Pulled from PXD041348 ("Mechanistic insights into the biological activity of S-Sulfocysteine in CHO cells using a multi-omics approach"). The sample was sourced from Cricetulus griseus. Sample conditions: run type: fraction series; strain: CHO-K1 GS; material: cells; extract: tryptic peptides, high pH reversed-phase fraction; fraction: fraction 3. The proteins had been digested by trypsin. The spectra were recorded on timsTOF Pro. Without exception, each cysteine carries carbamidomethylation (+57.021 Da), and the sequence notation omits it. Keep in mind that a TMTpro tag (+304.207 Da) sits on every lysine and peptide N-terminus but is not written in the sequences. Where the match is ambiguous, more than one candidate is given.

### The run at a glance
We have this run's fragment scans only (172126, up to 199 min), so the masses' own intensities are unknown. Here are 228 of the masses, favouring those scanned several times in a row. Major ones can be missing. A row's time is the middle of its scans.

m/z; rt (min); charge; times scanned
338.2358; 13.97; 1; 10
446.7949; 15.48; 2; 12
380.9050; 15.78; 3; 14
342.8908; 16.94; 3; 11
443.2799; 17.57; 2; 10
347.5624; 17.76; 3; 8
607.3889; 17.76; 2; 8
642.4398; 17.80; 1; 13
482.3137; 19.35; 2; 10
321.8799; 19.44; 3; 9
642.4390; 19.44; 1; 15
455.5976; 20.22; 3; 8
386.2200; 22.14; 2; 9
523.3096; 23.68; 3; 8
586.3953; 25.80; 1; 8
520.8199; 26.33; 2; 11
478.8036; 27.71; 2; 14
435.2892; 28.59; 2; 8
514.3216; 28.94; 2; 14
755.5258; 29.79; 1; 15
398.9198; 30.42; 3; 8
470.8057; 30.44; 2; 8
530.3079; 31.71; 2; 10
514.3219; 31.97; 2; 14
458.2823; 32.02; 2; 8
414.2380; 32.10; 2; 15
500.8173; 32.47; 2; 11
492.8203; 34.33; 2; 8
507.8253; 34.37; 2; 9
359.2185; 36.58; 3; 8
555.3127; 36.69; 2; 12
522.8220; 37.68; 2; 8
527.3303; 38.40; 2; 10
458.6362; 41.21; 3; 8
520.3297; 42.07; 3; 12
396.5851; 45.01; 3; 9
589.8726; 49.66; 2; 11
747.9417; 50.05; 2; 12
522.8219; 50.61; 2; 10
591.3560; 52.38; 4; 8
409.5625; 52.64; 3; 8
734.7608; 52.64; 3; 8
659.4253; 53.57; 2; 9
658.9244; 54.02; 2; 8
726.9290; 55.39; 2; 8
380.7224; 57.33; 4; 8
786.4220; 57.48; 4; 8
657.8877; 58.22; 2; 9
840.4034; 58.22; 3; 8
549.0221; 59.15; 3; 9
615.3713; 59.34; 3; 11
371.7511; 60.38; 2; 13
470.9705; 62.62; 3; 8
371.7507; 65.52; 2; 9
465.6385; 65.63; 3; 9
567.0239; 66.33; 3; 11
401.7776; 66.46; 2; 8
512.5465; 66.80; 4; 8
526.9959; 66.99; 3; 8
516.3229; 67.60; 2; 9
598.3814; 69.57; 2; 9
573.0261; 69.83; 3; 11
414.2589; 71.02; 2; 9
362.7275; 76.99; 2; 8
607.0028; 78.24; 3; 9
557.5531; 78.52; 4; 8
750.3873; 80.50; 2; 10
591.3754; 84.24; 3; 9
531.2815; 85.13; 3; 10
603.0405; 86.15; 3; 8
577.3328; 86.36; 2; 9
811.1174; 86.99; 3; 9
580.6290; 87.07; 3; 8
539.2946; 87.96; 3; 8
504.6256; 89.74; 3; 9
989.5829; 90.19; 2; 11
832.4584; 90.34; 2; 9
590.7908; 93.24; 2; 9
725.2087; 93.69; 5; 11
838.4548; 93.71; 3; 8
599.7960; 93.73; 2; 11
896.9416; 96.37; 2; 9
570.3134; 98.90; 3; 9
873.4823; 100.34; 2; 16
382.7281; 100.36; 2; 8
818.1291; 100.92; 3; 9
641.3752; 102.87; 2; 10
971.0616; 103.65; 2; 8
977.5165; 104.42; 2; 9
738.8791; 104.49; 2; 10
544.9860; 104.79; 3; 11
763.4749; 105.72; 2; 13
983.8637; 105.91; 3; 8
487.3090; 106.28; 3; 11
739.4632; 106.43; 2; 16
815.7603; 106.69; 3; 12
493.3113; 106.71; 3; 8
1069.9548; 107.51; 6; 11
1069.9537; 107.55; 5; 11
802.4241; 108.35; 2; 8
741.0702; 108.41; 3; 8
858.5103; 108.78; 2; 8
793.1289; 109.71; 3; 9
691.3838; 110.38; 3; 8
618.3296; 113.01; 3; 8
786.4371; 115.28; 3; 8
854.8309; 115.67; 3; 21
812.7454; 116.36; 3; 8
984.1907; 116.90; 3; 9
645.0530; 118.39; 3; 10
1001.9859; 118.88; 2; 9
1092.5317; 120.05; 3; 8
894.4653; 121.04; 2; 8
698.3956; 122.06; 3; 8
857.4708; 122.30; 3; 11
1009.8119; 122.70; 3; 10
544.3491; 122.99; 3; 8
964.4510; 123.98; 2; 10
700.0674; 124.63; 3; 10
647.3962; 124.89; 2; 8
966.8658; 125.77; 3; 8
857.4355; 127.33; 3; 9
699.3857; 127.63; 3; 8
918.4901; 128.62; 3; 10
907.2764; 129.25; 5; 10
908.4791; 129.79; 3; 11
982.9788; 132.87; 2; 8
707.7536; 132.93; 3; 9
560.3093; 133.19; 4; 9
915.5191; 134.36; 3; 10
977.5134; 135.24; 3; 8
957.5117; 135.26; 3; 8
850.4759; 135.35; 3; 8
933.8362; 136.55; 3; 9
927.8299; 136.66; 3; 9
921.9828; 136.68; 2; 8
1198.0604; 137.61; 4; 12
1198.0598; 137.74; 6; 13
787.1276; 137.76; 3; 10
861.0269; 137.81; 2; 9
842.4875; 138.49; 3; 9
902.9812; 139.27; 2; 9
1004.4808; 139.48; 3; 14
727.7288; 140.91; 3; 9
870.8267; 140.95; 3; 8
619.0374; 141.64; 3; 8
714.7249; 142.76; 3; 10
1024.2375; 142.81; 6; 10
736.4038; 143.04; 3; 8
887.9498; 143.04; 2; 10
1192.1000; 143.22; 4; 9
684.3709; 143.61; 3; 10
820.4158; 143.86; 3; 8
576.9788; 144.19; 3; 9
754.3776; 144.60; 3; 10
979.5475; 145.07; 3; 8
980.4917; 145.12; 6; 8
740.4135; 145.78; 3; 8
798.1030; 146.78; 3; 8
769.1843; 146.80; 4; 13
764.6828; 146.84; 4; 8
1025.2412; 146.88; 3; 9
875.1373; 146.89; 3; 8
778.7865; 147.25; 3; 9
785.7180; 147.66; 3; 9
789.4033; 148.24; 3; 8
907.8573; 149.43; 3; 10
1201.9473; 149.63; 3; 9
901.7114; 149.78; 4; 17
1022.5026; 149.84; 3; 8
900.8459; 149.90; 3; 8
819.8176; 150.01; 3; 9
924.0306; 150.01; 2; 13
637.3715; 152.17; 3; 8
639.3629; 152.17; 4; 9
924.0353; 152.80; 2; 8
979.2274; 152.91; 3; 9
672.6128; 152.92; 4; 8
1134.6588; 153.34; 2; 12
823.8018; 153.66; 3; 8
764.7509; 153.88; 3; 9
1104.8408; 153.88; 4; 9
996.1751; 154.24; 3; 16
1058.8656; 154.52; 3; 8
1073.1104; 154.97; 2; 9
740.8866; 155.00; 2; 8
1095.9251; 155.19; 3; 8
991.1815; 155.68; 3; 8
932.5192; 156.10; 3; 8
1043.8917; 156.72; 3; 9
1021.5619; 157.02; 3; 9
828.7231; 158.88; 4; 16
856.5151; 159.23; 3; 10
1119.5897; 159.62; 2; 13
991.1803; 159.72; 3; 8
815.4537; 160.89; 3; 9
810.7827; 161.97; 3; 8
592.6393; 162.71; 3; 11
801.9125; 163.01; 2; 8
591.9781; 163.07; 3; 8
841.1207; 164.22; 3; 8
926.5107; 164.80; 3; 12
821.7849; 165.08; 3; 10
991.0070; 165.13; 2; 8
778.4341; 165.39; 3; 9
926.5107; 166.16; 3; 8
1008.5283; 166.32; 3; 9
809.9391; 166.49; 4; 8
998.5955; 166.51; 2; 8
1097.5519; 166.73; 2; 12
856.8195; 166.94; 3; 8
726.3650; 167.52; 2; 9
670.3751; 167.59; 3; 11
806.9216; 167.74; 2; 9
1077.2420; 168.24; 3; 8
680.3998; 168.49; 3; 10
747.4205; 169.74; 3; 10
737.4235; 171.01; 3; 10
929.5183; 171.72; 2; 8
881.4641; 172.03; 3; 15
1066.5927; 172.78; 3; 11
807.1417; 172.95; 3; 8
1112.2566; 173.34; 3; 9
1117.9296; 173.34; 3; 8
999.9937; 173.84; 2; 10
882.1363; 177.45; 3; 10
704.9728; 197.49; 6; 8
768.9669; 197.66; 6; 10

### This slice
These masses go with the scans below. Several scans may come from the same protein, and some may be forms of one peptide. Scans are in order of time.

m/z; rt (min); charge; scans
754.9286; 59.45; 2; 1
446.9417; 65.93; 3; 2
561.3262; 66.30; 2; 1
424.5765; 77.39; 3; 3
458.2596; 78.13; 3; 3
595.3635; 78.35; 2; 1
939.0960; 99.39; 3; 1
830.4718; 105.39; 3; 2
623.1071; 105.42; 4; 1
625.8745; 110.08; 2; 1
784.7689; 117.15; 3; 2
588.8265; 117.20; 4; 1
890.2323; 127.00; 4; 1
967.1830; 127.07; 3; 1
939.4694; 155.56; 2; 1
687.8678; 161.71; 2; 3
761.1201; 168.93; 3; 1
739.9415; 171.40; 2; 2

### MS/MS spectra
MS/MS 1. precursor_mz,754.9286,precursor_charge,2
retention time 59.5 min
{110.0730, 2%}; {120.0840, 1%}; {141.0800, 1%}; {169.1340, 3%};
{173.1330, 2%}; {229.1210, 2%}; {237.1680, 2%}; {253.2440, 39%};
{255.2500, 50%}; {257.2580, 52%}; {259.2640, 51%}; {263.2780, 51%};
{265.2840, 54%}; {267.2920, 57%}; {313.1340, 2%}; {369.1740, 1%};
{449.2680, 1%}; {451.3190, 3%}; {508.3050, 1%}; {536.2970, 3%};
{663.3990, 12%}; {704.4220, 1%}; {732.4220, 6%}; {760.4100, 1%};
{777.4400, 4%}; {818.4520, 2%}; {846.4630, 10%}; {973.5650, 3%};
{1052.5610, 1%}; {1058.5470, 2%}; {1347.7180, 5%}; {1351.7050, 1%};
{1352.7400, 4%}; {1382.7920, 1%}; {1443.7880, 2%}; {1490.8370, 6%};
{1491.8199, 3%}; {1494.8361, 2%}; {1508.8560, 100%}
Fragment assignments:
y1 +K 451.3190
y3 +PD 663.3990
y4 +N 777.4400
y6 +PV 973.5650
b2 +GS 449.2680
b3 +S 536.2970
b5 +PV 732.4220
b6 +N 846.4630
b8 +PD 1058.5470
y4-17 760.4100
a3 508.3050
a5 704.4220
precursor 1508.8560
Candidates:
* GSSPVNPDK	high, 90%

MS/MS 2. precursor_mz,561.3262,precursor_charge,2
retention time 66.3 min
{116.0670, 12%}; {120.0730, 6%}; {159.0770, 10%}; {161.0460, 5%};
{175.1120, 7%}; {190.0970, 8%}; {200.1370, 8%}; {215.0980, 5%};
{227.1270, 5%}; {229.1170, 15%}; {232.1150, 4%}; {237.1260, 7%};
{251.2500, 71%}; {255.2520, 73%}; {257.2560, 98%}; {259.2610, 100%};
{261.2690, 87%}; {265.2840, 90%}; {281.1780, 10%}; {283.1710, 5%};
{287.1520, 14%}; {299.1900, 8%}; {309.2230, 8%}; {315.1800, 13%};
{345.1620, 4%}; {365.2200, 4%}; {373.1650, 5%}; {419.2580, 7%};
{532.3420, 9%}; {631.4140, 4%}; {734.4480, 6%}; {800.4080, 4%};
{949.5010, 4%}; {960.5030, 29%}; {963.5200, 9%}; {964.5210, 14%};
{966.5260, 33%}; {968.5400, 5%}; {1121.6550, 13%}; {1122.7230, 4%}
Fragment assignments:
b1 +N 419.2580
b2 +I 532.3420
b3 +V 631.4140
Candidates:
* NIVCVGR	high, 90%

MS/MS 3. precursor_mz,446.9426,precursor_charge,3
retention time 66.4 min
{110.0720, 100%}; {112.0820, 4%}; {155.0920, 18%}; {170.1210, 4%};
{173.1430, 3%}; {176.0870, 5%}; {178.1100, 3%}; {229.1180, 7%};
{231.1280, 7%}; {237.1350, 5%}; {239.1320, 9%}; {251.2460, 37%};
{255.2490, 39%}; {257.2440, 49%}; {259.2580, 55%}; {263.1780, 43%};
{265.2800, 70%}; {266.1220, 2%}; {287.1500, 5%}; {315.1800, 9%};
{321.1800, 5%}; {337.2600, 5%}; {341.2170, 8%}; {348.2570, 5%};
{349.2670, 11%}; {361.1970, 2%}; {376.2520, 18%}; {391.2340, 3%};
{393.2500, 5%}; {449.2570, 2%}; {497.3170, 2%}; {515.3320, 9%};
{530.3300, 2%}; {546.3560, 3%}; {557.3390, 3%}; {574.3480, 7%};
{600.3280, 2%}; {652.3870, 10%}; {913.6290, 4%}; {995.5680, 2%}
Fragment assignments:
y4 515.3320
y5 +H 652.3870
b1 +A 376.2520
b3 +PT 574.3480
y4-18 497.3170
a1 348.2570
a3 546.3560
internal-QIV 341.2170
H immonium 110.0720
Candidates:
* APTIHQIVR	very low, 35%

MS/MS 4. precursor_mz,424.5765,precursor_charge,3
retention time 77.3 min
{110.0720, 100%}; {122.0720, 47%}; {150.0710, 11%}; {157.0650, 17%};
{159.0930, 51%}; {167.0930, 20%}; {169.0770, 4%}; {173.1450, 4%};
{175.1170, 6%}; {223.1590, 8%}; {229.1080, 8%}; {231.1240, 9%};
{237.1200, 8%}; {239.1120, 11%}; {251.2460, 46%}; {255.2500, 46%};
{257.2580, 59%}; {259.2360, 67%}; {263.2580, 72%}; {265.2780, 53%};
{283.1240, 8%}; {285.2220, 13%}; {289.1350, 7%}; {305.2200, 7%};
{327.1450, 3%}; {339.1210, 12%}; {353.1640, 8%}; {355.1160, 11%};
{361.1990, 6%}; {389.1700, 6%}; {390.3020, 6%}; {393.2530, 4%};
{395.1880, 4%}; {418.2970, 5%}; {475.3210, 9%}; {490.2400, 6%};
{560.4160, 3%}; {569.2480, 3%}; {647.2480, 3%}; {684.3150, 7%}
Fragment assignments:
y1 +R 175.1170
y2 +W 361.1990
y3 +E 490.2400
y5 +GH 684.3150
b1 +L 418.2970
b2 +G 475.3210
a1 390.3020
a3 560.4160
H immonium 110.0720
W immonium 159.0930
Candidates:
* LGLGHEWR	moderate, 65%

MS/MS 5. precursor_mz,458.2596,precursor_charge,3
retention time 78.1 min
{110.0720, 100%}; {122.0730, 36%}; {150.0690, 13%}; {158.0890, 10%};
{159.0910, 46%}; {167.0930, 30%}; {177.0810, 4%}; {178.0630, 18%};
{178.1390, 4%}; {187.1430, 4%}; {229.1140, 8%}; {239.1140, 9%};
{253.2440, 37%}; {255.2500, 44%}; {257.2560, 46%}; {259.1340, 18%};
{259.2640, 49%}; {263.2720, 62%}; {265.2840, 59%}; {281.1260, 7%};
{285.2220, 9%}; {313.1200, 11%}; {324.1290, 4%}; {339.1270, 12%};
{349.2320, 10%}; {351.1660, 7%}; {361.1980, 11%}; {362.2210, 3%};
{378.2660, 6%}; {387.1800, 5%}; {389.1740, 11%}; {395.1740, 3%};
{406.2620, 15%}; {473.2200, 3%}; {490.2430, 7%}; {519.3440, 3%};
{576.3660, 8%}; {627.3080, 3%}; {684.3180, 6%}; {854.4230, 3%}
Fragment assignments:
y2 +WR 361.1980
y3 +E 490.2430
y4 +H 627.3080
y5 +G 684.3180
y7 +GL 854.4230
b1 +T 406.2620
b2 +L 519.3440
b3 +G 576.3660
y3-17 473.2200
a1 378.2660
internal-GHE 324.1290
H immonium 110.0720
W immonium 159.0910
Candidates:
* TLGLGHEWR	very high, 99%

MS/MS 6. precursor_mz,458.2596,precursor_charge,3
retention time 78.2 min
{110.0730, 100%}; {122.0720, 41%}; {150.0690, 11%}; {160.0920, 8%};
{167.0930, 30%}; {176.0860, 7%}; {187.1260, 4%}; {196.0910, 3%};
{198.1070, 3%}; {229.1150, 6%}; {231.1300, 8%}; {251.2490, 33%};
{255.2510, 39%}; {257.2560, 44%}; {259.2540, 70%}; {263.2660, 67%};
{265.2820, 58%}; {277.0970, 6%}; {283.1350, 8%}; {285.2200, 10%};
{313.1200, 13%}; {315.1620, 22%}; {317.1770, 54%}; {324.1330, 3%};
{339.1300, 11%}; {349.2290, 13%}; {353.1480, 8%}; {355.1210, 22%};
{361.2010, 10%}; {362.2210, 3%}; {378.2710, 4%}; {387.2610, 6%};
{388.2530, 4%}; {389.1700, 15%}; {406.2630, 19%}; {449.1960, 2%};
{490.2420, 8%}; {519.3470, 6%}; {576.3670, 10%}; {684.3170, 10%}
The same precursor as scan 5 and at about the same time. The peaks in common include that scan's b1, b2, b3, y2, y3 and y5.
Fragment assignments:
y2 +WR 361.2010
y3 +E 490.2420
y5 +GH 684.3170
b1 +T 406.2630
b2 +L 519.3470
b3 +G 576.3670
a1 378.2710
internal-GHE 324.1330
H immonium 110.0730
Candidates:
* TLGLGHEWR	very high, 99%

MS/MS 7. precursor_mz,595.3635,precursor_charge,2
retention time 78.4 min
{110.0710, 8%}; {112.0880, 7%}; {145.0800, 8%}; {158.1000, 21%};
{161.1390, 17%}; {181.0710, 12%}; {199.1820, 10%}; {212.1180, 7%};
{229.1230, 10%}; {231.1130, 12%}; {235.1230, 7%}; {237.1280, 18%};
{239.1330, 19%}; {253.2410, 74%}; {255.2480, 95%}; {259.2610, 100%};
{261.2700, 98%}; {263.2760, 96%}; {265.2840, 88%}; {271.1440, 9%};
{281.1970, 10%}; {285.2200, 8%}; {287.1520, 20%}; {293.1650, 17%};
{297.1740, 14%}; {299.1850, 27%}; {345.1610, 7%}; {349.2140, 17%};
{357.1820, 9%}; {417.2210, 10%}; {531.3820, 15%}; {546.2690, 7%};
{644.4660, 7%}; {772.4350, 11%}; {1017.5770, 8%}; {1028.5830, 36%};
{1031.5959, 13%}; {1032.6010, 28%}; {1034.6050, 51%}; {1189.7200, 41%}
Fragment assignments:
y3 +QNR 417.2210
y4 +E 546.2690
y6 +LI 772.4350
b2 +IL 531.3820
b3 +I 644.4660
precursor 1189.7200
R-17 immonium 112.0880
Candidates:
* ILIEQNR	high, 90%

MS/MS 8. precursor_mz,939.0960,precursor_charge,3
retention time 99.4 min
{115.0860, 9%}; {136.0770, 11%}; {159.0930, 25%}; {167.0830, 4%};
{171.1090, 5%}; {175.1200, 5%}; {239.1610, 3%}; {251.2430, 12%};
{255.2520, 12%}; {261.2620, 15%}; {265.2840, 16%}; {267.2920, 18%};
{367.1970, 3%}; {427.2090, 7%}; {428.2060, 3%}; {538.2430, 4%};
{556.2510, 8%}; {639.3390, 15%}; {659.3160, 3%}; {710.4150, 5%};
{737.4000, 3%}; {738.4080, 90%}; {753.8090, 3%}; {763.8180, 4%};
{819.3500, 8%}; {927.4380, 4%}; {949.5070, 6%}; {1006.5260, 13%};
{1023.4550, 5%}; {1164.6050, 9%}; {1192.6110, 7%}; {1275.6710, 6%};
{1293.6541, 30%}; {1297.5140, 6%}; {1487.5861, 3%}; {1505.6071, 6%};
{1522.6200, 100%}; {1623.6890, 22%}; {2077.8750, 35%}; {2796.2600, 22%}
Fragment assignments:
y1 +R 175.1200
y5 659.3160
y6 +C 819.3500
y8 +GF 1023.4550
y11 +GGC 1297.5140
y13 +PQ 1522.6200
y14 +T 1623.6890
y18 2077.8750
b3 +GNY 639.3390
b4 +V 738.4080
b6 +PN 949.5070
b7 +G 1006.5260
b8 +W 1192.6110
b9 +T 1293.6541
y13-17 1505.6071
a4 710.4150
a8 1164.6050
internal-PNGWT 556.2510
Y immonium 136.0770
W immonium 159.0930
Candidates:
* GNYVPNGWTPQGGCGFCNQNQR	very high, 99%

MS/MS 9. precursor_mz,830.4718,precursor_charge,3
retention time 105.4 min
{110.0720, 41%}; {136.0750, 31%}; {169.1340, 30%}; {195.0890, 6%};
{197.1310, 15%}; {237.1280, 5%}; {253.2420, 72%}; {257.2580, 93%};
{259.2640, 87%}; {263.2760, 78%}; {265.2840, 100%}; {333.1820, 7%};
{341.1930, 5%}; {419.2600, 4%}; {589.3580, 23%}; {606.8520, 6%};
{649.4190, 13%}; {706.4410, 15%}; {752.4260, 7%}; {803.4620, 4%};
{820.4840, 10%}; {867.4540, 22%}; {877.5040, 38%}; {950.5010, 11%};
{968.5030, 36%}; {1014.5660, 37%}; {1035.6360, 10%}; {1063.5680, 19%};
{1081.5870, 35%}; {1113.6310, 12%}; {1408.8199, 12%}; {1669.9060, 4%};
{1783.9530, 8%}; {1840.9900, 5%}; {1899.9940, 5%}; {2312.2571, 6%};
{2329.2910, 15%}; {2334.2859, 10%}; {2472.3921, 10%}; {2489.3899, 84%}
Fragment assignments:
y3 +PTK 649.4190
y4 +G 706.4410
y5 +N 820.4840
y6 +G 877.5040
y7 +H 1014.5660
y8 +V 1113.6310
y9^2+ +V 606.8520
y11 +PV 1408.8199
b1 +N 419.2600
b3 +VA 589.3580
b4 +Y 752.4260
b5 +D 867.4540
b6 +T 968.5030
b7 +L 1081.5870
b13 1669.9060
b14 +N 1783.9530
b15 +G 1840.9900
y5-17 803.4620
b6-18 950.5010
b7-18 1063.5680
precursor 2489.3899
H immonium 110.0720
Y immonium 136.0750
Candidates:
* NVAYDTLPVVVHGNGPTK	very high, 99%

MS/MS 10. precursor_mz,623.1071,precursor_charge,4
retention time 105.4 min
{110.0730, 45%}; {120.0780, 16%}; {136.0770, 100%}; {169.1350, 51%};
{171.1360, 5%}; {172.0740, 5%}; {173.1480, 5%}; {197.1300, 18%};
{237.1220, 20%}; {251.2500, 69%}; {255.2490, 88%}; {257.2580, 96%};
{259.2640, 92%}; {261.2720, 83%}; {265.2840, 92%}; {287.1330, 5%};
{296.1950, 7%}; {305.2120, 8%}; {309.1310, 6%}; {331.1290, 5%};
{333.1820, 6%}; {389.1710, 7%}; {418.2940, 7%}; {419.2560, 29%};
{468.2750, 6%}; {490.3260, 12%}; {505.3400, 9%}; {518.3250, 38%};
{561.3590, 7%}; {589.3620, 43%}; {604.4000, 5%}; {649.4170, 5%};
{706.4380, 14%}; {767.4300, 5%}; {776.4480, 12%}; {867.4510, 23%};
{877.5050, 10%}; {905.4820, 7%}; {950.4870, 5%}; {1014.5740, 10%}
The same neutral mass as scan 9, in a different charge state and at about the same time. The peaks in common include scan 9's b1, b3, b5, y3, y4 and y6.
Fragment assignments:
y3 +PTK 649.4170
y4 +G 706.4380
y6 +GN 877.5050
b1 +N 419.2560
b2 +V 518.3250
b3 +A 589.3620
b5 +YD 867.4510
b6-18 950.4870
a2 490.3260
internal-PVV 296.1950
internal-HGN 309.1310
H immonium 110.0730
Y immonium 136.0770
intact tag 305.2120
Candidates:
* NVAYDTLPVVVHGNGPTK	high, 90%

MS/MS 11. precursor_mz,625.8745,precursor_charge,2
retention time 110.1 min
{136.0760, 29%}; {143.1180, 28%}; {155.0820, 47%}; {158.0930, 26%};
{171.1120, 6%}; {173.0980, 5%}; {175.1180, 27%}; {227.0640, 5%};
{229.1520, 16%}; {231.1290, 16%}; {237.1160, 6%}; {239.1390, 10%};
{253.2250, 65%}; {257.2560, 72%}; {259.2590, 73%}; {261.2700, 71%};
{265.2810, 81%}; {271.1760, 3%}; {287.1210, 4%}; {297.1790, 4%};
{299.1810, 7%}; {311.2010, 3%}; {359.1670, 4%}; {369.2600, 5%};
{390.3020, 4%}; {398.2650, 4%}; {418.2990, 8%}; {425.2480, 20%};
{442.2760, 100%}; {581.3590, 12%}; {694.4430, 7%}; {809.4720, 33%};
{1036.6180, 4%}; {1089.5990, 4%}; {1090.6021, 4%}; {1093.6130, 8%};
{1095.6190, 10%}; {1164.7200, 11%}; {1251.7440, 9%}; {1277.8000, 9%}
Fragment assignments:
y1 +R 175.1180
y4 +PGL 442.2760
b1 +L 418.2990
b2 +Y 581.3590
b3 +L 694.4430
b4 +D 809.4720
y1-17 158.0930
y2-17 271.1760
y4-17 425.2480
a1 390.3020
Y immonium 136.0760
Candidates:
* LYLDPGLR	moderate, 65%

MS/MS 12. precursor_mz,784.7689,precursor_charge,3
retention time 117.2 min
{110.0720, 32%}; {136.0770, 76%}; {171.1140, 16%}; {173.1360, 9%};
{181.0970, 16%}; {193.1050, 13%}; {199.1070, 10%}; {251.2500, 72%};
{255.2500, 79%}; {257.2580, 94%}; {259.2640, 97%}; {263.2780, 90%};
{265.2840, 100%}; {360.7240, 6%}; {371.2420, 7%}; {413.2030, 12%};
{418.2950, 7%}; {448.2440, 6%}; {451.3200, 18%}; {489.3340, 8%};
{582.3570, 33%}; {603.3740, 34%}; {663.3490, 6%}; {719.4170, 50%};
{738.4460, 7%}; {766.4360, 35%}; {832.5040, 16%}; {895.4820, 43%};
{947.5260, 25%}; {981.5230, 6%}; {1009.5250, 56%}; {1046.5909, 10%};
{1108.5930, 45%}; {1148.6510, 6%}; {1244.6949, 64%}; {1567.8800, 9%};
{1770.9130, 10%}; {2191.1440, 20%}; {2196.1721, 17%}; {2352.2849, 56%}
Fragment assignments:
y1 +K 451.3200
y2 +M 582.3570
y3 +H 719.4170
y4 +I 832.5040
y5 +D 947.5260
y6 +V 1046.5909
y8 +PT 1244.6949
b1 +L 418.2950
b2 +A 489.3340
b4 +GG 603.3740
b5 +Y 766.4360
b6 +E 895.4820
b7 +N 1009.5250
b8 +V 1108.5930
b14 1770.9130
a5 738.4460
a7 981.5230
precursor 2352.2849
internal-PT-28 171.1140
internal-PT-18 181.0970
internal-PT 199.1070
internal-PTVD 413.2030
H immonium 110.0720
Y immonium 136.0770
Candidates:
* LAGGYENVPTVDIHMK	very high, 99%

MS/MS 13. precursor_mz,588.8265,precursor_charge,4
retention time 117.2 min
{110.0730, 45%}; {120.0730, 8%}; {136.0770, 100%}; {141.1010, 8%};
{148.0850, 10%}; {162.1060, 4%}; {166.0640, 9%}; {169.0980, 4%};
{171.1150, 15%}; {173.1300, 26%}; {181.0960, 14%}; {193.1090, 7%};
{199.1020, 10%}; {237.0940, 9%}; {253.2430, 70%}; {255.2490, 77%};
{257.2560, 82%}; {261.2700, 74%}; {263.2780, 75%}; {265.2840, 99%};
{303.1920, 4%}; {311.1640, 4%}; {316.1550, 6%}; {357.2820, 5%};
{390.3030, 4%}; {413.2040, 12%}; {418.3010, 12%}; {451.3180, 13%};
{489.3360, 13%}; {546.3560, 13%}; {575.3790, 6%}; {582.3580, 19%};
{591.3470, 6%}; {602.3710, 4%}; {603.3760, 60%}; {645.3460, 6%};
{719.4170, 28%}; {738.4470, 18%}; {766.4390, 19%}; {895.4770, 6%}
Same neutral mass as scan 12, in a different charge state and at about the same time. Shared peaks include scan 12's b1, b2, b4, b5, b6, y1, y2 and y3.
Fragment assignments:
y1 +K 451.3180
y2 +M 582.3580
y3 +H 719.4170
b1 +L 418.3010
b2 +A 489.3360
b3 +G 546.3560
b4 +G 603.3760
b5 +Y 766.4390
b6 +E 895.4770
a1 390.3030
a4 575.3790
a5 738.4470
internal-PTVD 413.2040
H immonium 110.0730
Y immonium 136.0770
Candidates:
* LAGGYENVPTVDIHMK	very high, 99%

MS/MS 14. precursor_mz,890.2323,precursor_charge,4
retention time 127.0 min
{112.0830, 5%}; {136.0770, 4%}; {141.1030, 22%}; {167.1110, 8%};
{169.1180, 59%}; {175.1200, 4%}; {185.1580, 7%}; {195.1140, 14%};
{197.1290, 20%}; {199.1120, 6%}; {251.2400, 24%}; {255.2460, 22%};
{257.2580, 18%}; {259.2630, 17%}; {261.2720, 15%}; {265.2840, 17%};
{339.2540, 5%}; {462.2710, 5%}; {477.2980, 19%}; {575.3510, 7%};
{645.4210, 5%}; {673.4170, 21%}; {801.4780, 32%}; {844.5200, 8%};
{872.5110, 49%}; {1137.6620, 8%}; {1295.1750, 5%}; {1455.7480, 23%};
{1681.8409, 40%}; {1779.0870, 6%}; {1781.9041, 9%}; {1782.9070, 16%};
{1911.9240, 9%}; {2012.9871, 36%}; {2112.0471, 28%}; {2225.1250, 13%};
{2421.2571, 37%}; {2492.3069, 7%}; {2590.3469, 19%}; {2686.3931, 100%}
Fragment assignments:
y1 +R 175.1200
y14 1455.7480
y16 +PE 1681.8409
y17 +T 1782.9070
y18 +E 1911.9240
y19 +T 2012.9871
y20 +V 2112.0471
y21 +L 2225.1250
y23 +PV 2421.2571
y24 +A 2492.3069
y25^2+ +P 1295.1750
y26 +P 2686.3931
b2 +TA 477.2980
b4 +PV 673.4170
b5 +Q 801.4780
b6 +A 872.5110
b9 +PPA 1137.6620
a4 645.4210
a6 844.5200
internal-PP 195.1140
internal-PV 197.1290
internal-PPAPV 462.2710
internal-PPAPVL 575.3510
Y immonium 136.0770
Candidates:
* TAPVQAPPAPVLVTETPEPAMPSGVYRPPGAR	high, 90%

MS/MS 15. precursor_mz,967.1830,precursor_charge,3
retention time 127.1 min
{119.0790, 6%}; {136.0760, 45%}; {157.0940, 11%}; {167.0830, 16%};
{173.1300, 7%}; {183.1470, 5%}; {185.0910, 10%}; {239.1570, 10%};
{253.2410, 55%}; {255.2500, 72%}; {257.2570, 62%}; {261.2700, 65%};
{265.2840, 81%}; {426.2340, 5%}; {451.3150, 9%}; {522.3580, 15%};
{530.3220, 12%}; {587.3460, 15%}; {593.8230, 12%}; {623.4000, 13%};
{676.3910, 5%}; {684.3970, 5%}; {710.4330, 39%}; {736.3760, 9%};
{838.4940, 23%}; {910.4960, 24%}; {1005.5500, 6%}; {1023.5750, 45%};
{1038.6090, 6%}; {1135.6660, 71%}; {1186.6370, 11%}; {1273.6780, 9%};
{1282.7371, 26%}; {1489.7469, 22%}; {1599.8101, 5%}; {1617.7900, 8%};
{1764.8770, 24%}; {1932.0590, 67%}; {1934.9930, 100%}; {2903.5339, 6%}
Fragment assignments:
y1 +K 451.3150
y2 +A 522.3580
y3 +T 623.4000
y4 +S 710.4330
y5 +Q 838.4940
y7 +SL 1038.6090
y8 +P 1135.6660
y9 +F 1282.7371
b2 +PQ 530.3220
b3 +G 587.3460
b4 +P 684.3970
b6 +PE 910.4960
b7 +I 1023.5750
b8 +Y 1186.6370
b9 +S 1273.6780
b11 +DT 1489.7469
b12 +Q 1617.7900
b13 +F 1764.8770
b7-18 1005.5500
b12-18 1599.8101
internal-PS-18 167.0830
internal-PS 185.0910
internal-PSLQ 426.2340
Y immonium 136.0760
Candidates:
* PQGPPEIYSDTQFPSLQSTAK	very high, 99%

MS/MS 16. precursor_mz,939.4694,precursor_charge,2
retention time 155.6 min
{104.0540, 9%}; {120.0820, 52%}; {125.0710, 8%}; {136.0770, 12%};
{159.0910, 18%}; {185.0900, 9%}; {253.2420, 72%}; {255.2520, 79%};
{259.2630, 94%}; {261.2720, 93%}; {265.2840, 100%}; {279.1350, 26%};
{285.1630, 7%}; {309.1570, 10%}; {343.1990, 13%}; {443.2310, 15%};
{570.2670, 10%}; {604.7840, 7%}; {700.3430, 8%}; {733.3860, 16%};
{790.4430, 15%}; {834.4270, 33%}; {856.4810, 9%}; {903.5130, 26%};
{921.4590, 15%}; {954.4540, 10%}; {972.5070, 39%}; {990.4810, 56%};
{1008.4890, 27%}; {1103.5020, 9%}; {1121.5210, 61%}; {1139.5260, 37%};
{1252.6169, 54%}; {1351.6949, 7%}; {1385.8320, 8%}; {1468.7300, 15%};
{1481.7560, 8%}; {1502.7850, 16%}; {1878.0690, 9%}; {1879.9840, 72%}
Fragment assignments:
y2 +PY 279.1350
b4 733.3860
b5 +T 834.4270
b6 +S 921.4590
b7 +S 1008.4890
b8 +M 1139.5260
b9 +I 1252.6169
b7-18 990.4810
b8-18 1121.5210
M immonium 104.0540
F immonium 120.0820
Y immonium 136.0770
Candidates:
* QEGNTSSMIFSIPY	very high, 98%

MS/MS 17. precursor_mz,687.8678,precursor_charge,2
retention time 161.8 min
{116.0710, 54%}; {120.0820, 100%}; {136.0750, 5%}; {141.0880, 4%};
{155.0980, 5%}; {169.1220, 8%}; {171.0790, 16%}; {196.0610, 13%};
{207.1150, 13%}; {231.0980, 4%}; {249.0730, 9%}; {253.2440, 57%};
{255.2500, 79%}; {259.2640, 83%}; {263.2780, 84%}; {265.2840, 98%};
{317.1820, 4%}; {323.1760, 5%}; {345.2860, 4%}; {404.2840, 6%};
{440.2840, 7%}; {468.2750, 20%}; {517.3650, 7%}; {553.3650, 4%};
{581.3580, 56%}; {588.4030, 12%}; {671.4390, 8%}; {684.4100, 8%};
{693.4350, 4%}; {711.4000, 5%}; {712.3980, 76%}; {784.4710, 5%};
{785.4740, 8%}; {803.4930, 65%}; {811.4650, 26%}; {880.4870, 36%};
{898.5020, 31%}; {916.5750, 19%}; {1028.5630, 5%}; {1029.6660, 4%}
Fragment assignments:
y1 +P 116.0710
y2 +D 231.0980
b1 +Y 468.2750
b2 +I 581.3580
b3 +M 712.3980
b4 +V 811.4650
b5 +S 898.5020
b5-18 880.4870
a1 440.2840
a2 553.3650
a3 684.4100
F immonium 120.0820
Y immonium 136.0750
Candidates:
* YIMVSFVDP	very high, 99%

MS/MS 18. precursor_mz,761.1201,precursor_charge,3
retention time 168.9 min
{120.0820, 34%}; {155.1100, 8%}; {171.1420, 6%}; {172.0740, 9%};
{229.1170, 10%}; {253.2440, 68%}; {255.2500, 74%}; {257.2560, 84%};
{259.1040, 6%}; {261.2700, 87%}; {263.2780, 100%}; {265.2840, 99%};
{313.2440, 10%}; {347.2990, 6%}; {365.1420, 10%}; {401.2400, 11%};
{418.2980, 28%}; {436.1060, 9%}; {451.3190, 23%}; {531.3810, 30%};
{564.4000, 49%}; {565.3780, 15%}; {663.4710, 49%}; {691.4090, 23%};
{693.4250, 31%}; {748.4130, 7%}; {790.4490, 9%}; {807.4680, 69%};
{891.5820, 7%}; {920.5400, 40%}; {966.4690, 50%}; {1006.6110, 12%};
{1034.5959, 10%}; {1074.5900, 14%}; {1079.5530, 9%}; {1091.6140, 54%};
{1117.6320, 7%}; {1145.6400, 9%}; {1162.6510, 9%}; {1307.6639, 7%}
Fragment assignments:
y1 +K 451.3190
y2 +L 564.4000
y3 +V 663.4710
y5 +EV 891.5820
y6 +D 1006.6110
b1 +I 418.2980
b3 +FQ 693.4250
b4 +N 807.4680
b6 +LN 1034.5959
b7 +G 1091.6140
b8 +A 1162.6510
b7-17 1074.5900
F immonium 120.0820
Candidates:
* IFQNLNGALDEVVLK	very high, 99%

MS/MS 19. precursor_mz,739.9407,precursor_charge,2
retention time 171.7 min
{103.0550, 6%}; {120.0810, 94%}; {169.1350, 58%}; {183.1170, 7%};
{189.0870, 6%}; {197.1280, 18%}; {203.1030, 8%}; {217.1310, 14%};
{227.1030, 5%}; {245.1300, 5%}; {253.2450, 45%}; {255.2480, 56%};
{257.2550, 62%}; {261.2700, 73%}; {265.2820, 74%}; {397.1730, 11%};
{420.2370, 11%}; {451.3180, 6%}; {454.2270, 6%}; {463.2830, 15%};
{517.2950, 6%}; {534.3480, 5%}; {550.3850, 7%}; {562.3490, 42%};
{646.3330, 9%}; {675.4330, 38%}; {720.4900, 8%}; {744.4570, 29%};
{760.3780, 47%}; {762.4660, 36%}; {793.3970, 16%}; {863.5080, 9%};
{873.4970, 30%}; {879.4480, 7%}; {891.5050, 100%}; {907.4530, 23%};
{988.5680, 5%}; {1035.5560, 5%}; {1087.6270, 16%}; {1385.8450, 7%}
Fragment assignments:
b2 +SA 463.2830
b3 +V 562.3490
b4 +L 675.4330
b5 +S 762.4660
b6 +E 891.5050
b7 +P 988.5680
b8 +V 1087.6270
b5-18 744.4570
b6-18 873.4970
a3 534.3480
a6 863.5080
F immonium 120.0810
Candidates:
* SAVLSEPVLFL	very high, 98%

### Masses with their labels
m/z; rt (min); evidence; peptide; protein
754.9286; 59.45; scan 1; GSSPVNPDK; procollagen-lysine 5-dioxygenase (A0A8C2MCH2)
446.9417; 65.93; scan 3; APTIHQIVR (only a guess); procollagen-lysine 5-dioxygenase (A0A8C2MCH2), if the peptide is right
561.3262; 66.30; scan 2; NIVCVGR; Oxaloacetate tautomerase FAHD1, mitochondrial (A0A8C2M3S0)
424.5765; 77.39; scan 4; LGLGHEWR (uncertain); procollagen-lysine 5-dioxygenase (A0A8C2MCH2), if the peptide is right
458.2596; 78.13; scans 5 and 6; TLGLGHEWR; procollagen-lysine 5-dioxygenase (A0A8C2MCH2)
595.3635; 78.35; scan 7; ILIEQNR; procollagen-lysine 5-dioxygenase (A0A8C2MCH2)
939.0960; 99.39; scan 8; GNYVPNGWTPQGGCGFCNQNQR; procollagen-lysine 5-dioxygenase (A0A8C2MCH2)
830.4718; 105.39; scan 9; NVAYDTLPVVVHGNGPTK; procollagen-lysine 5-dioxygenase (A0A8C2MCH2)
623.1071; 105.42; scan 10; NVAYDTLPVVVHGNGPTK; procollagen-lysine 5-dioxygenase (A0A8C2MCH2)
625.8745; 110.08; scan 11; LYLDPGLR (uncertain); procollagen-lysine 5-dioxygenase (A0A8C2MCH2), if the peptide is right
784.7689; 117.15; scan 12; LAGGYENVPTVDIHMK; procollagen-lysine 5-dioxygenase (A0A8C2MCH2)
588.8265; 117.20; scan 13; LAGGYENVPTVDIHMK; procollagen-lysine 5-dioxygenase (A0A8C2MCH2)
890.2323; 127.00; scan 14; TAPVQAPPAPVLVTETPEPAMPSGVYRPPGAR; Cdv3
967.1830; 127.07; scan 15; PQGPPEIYSDTQFPSLQSTAK; Cdv3
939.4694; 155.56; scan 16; QEGNTSSMIFSIPY; Oxaloacetate tautomerase FAHD1, mitochondrial (A0A8C2M3S0)
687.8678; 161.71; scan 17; YIMVSFVDP; procollagen-lysine 5-dioxygenase (A0A8C2MCH2)
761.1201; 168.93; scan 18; IFQNLNGALDEVVLK; procollagen-lysine 5-dioxygenase (A0A8C2MCH2)
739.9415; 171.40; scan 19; SAVLSEPVLFL; Oxaloacetate tautomerase FAHD1, mitochondrial (A0A8C2M3S0)

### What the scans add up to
- Scans 1, 5, 6, 7, 8, 9, 10, 12, 13, 17 and 18: 8 peptides of procollagen-lysine 5-dioxygenase (A0A8C2MCH2). These scans cover residues 34-42, 72-80, 222-236, 246-263, 270-291, 380-386, 575-590 and 705-713 of its 713 residues. Scans 3, 4 and 11 may belong here too.
- Scans 2, 16 and 19: 3 peptides of Oxaloacetate tautomerase FAHD1, mitochondrial (A0A8C2M3S0). These scans cover residues 25-31, 42-52 and 164-177 of its 230 residues.
- Scans 14 and 15: 2 peptides of Protein CDV3 homolog isoform X5 (Cdv3, A0A9J7G167). These scans cover residues 167-198 and 206-226 of its 282 residues.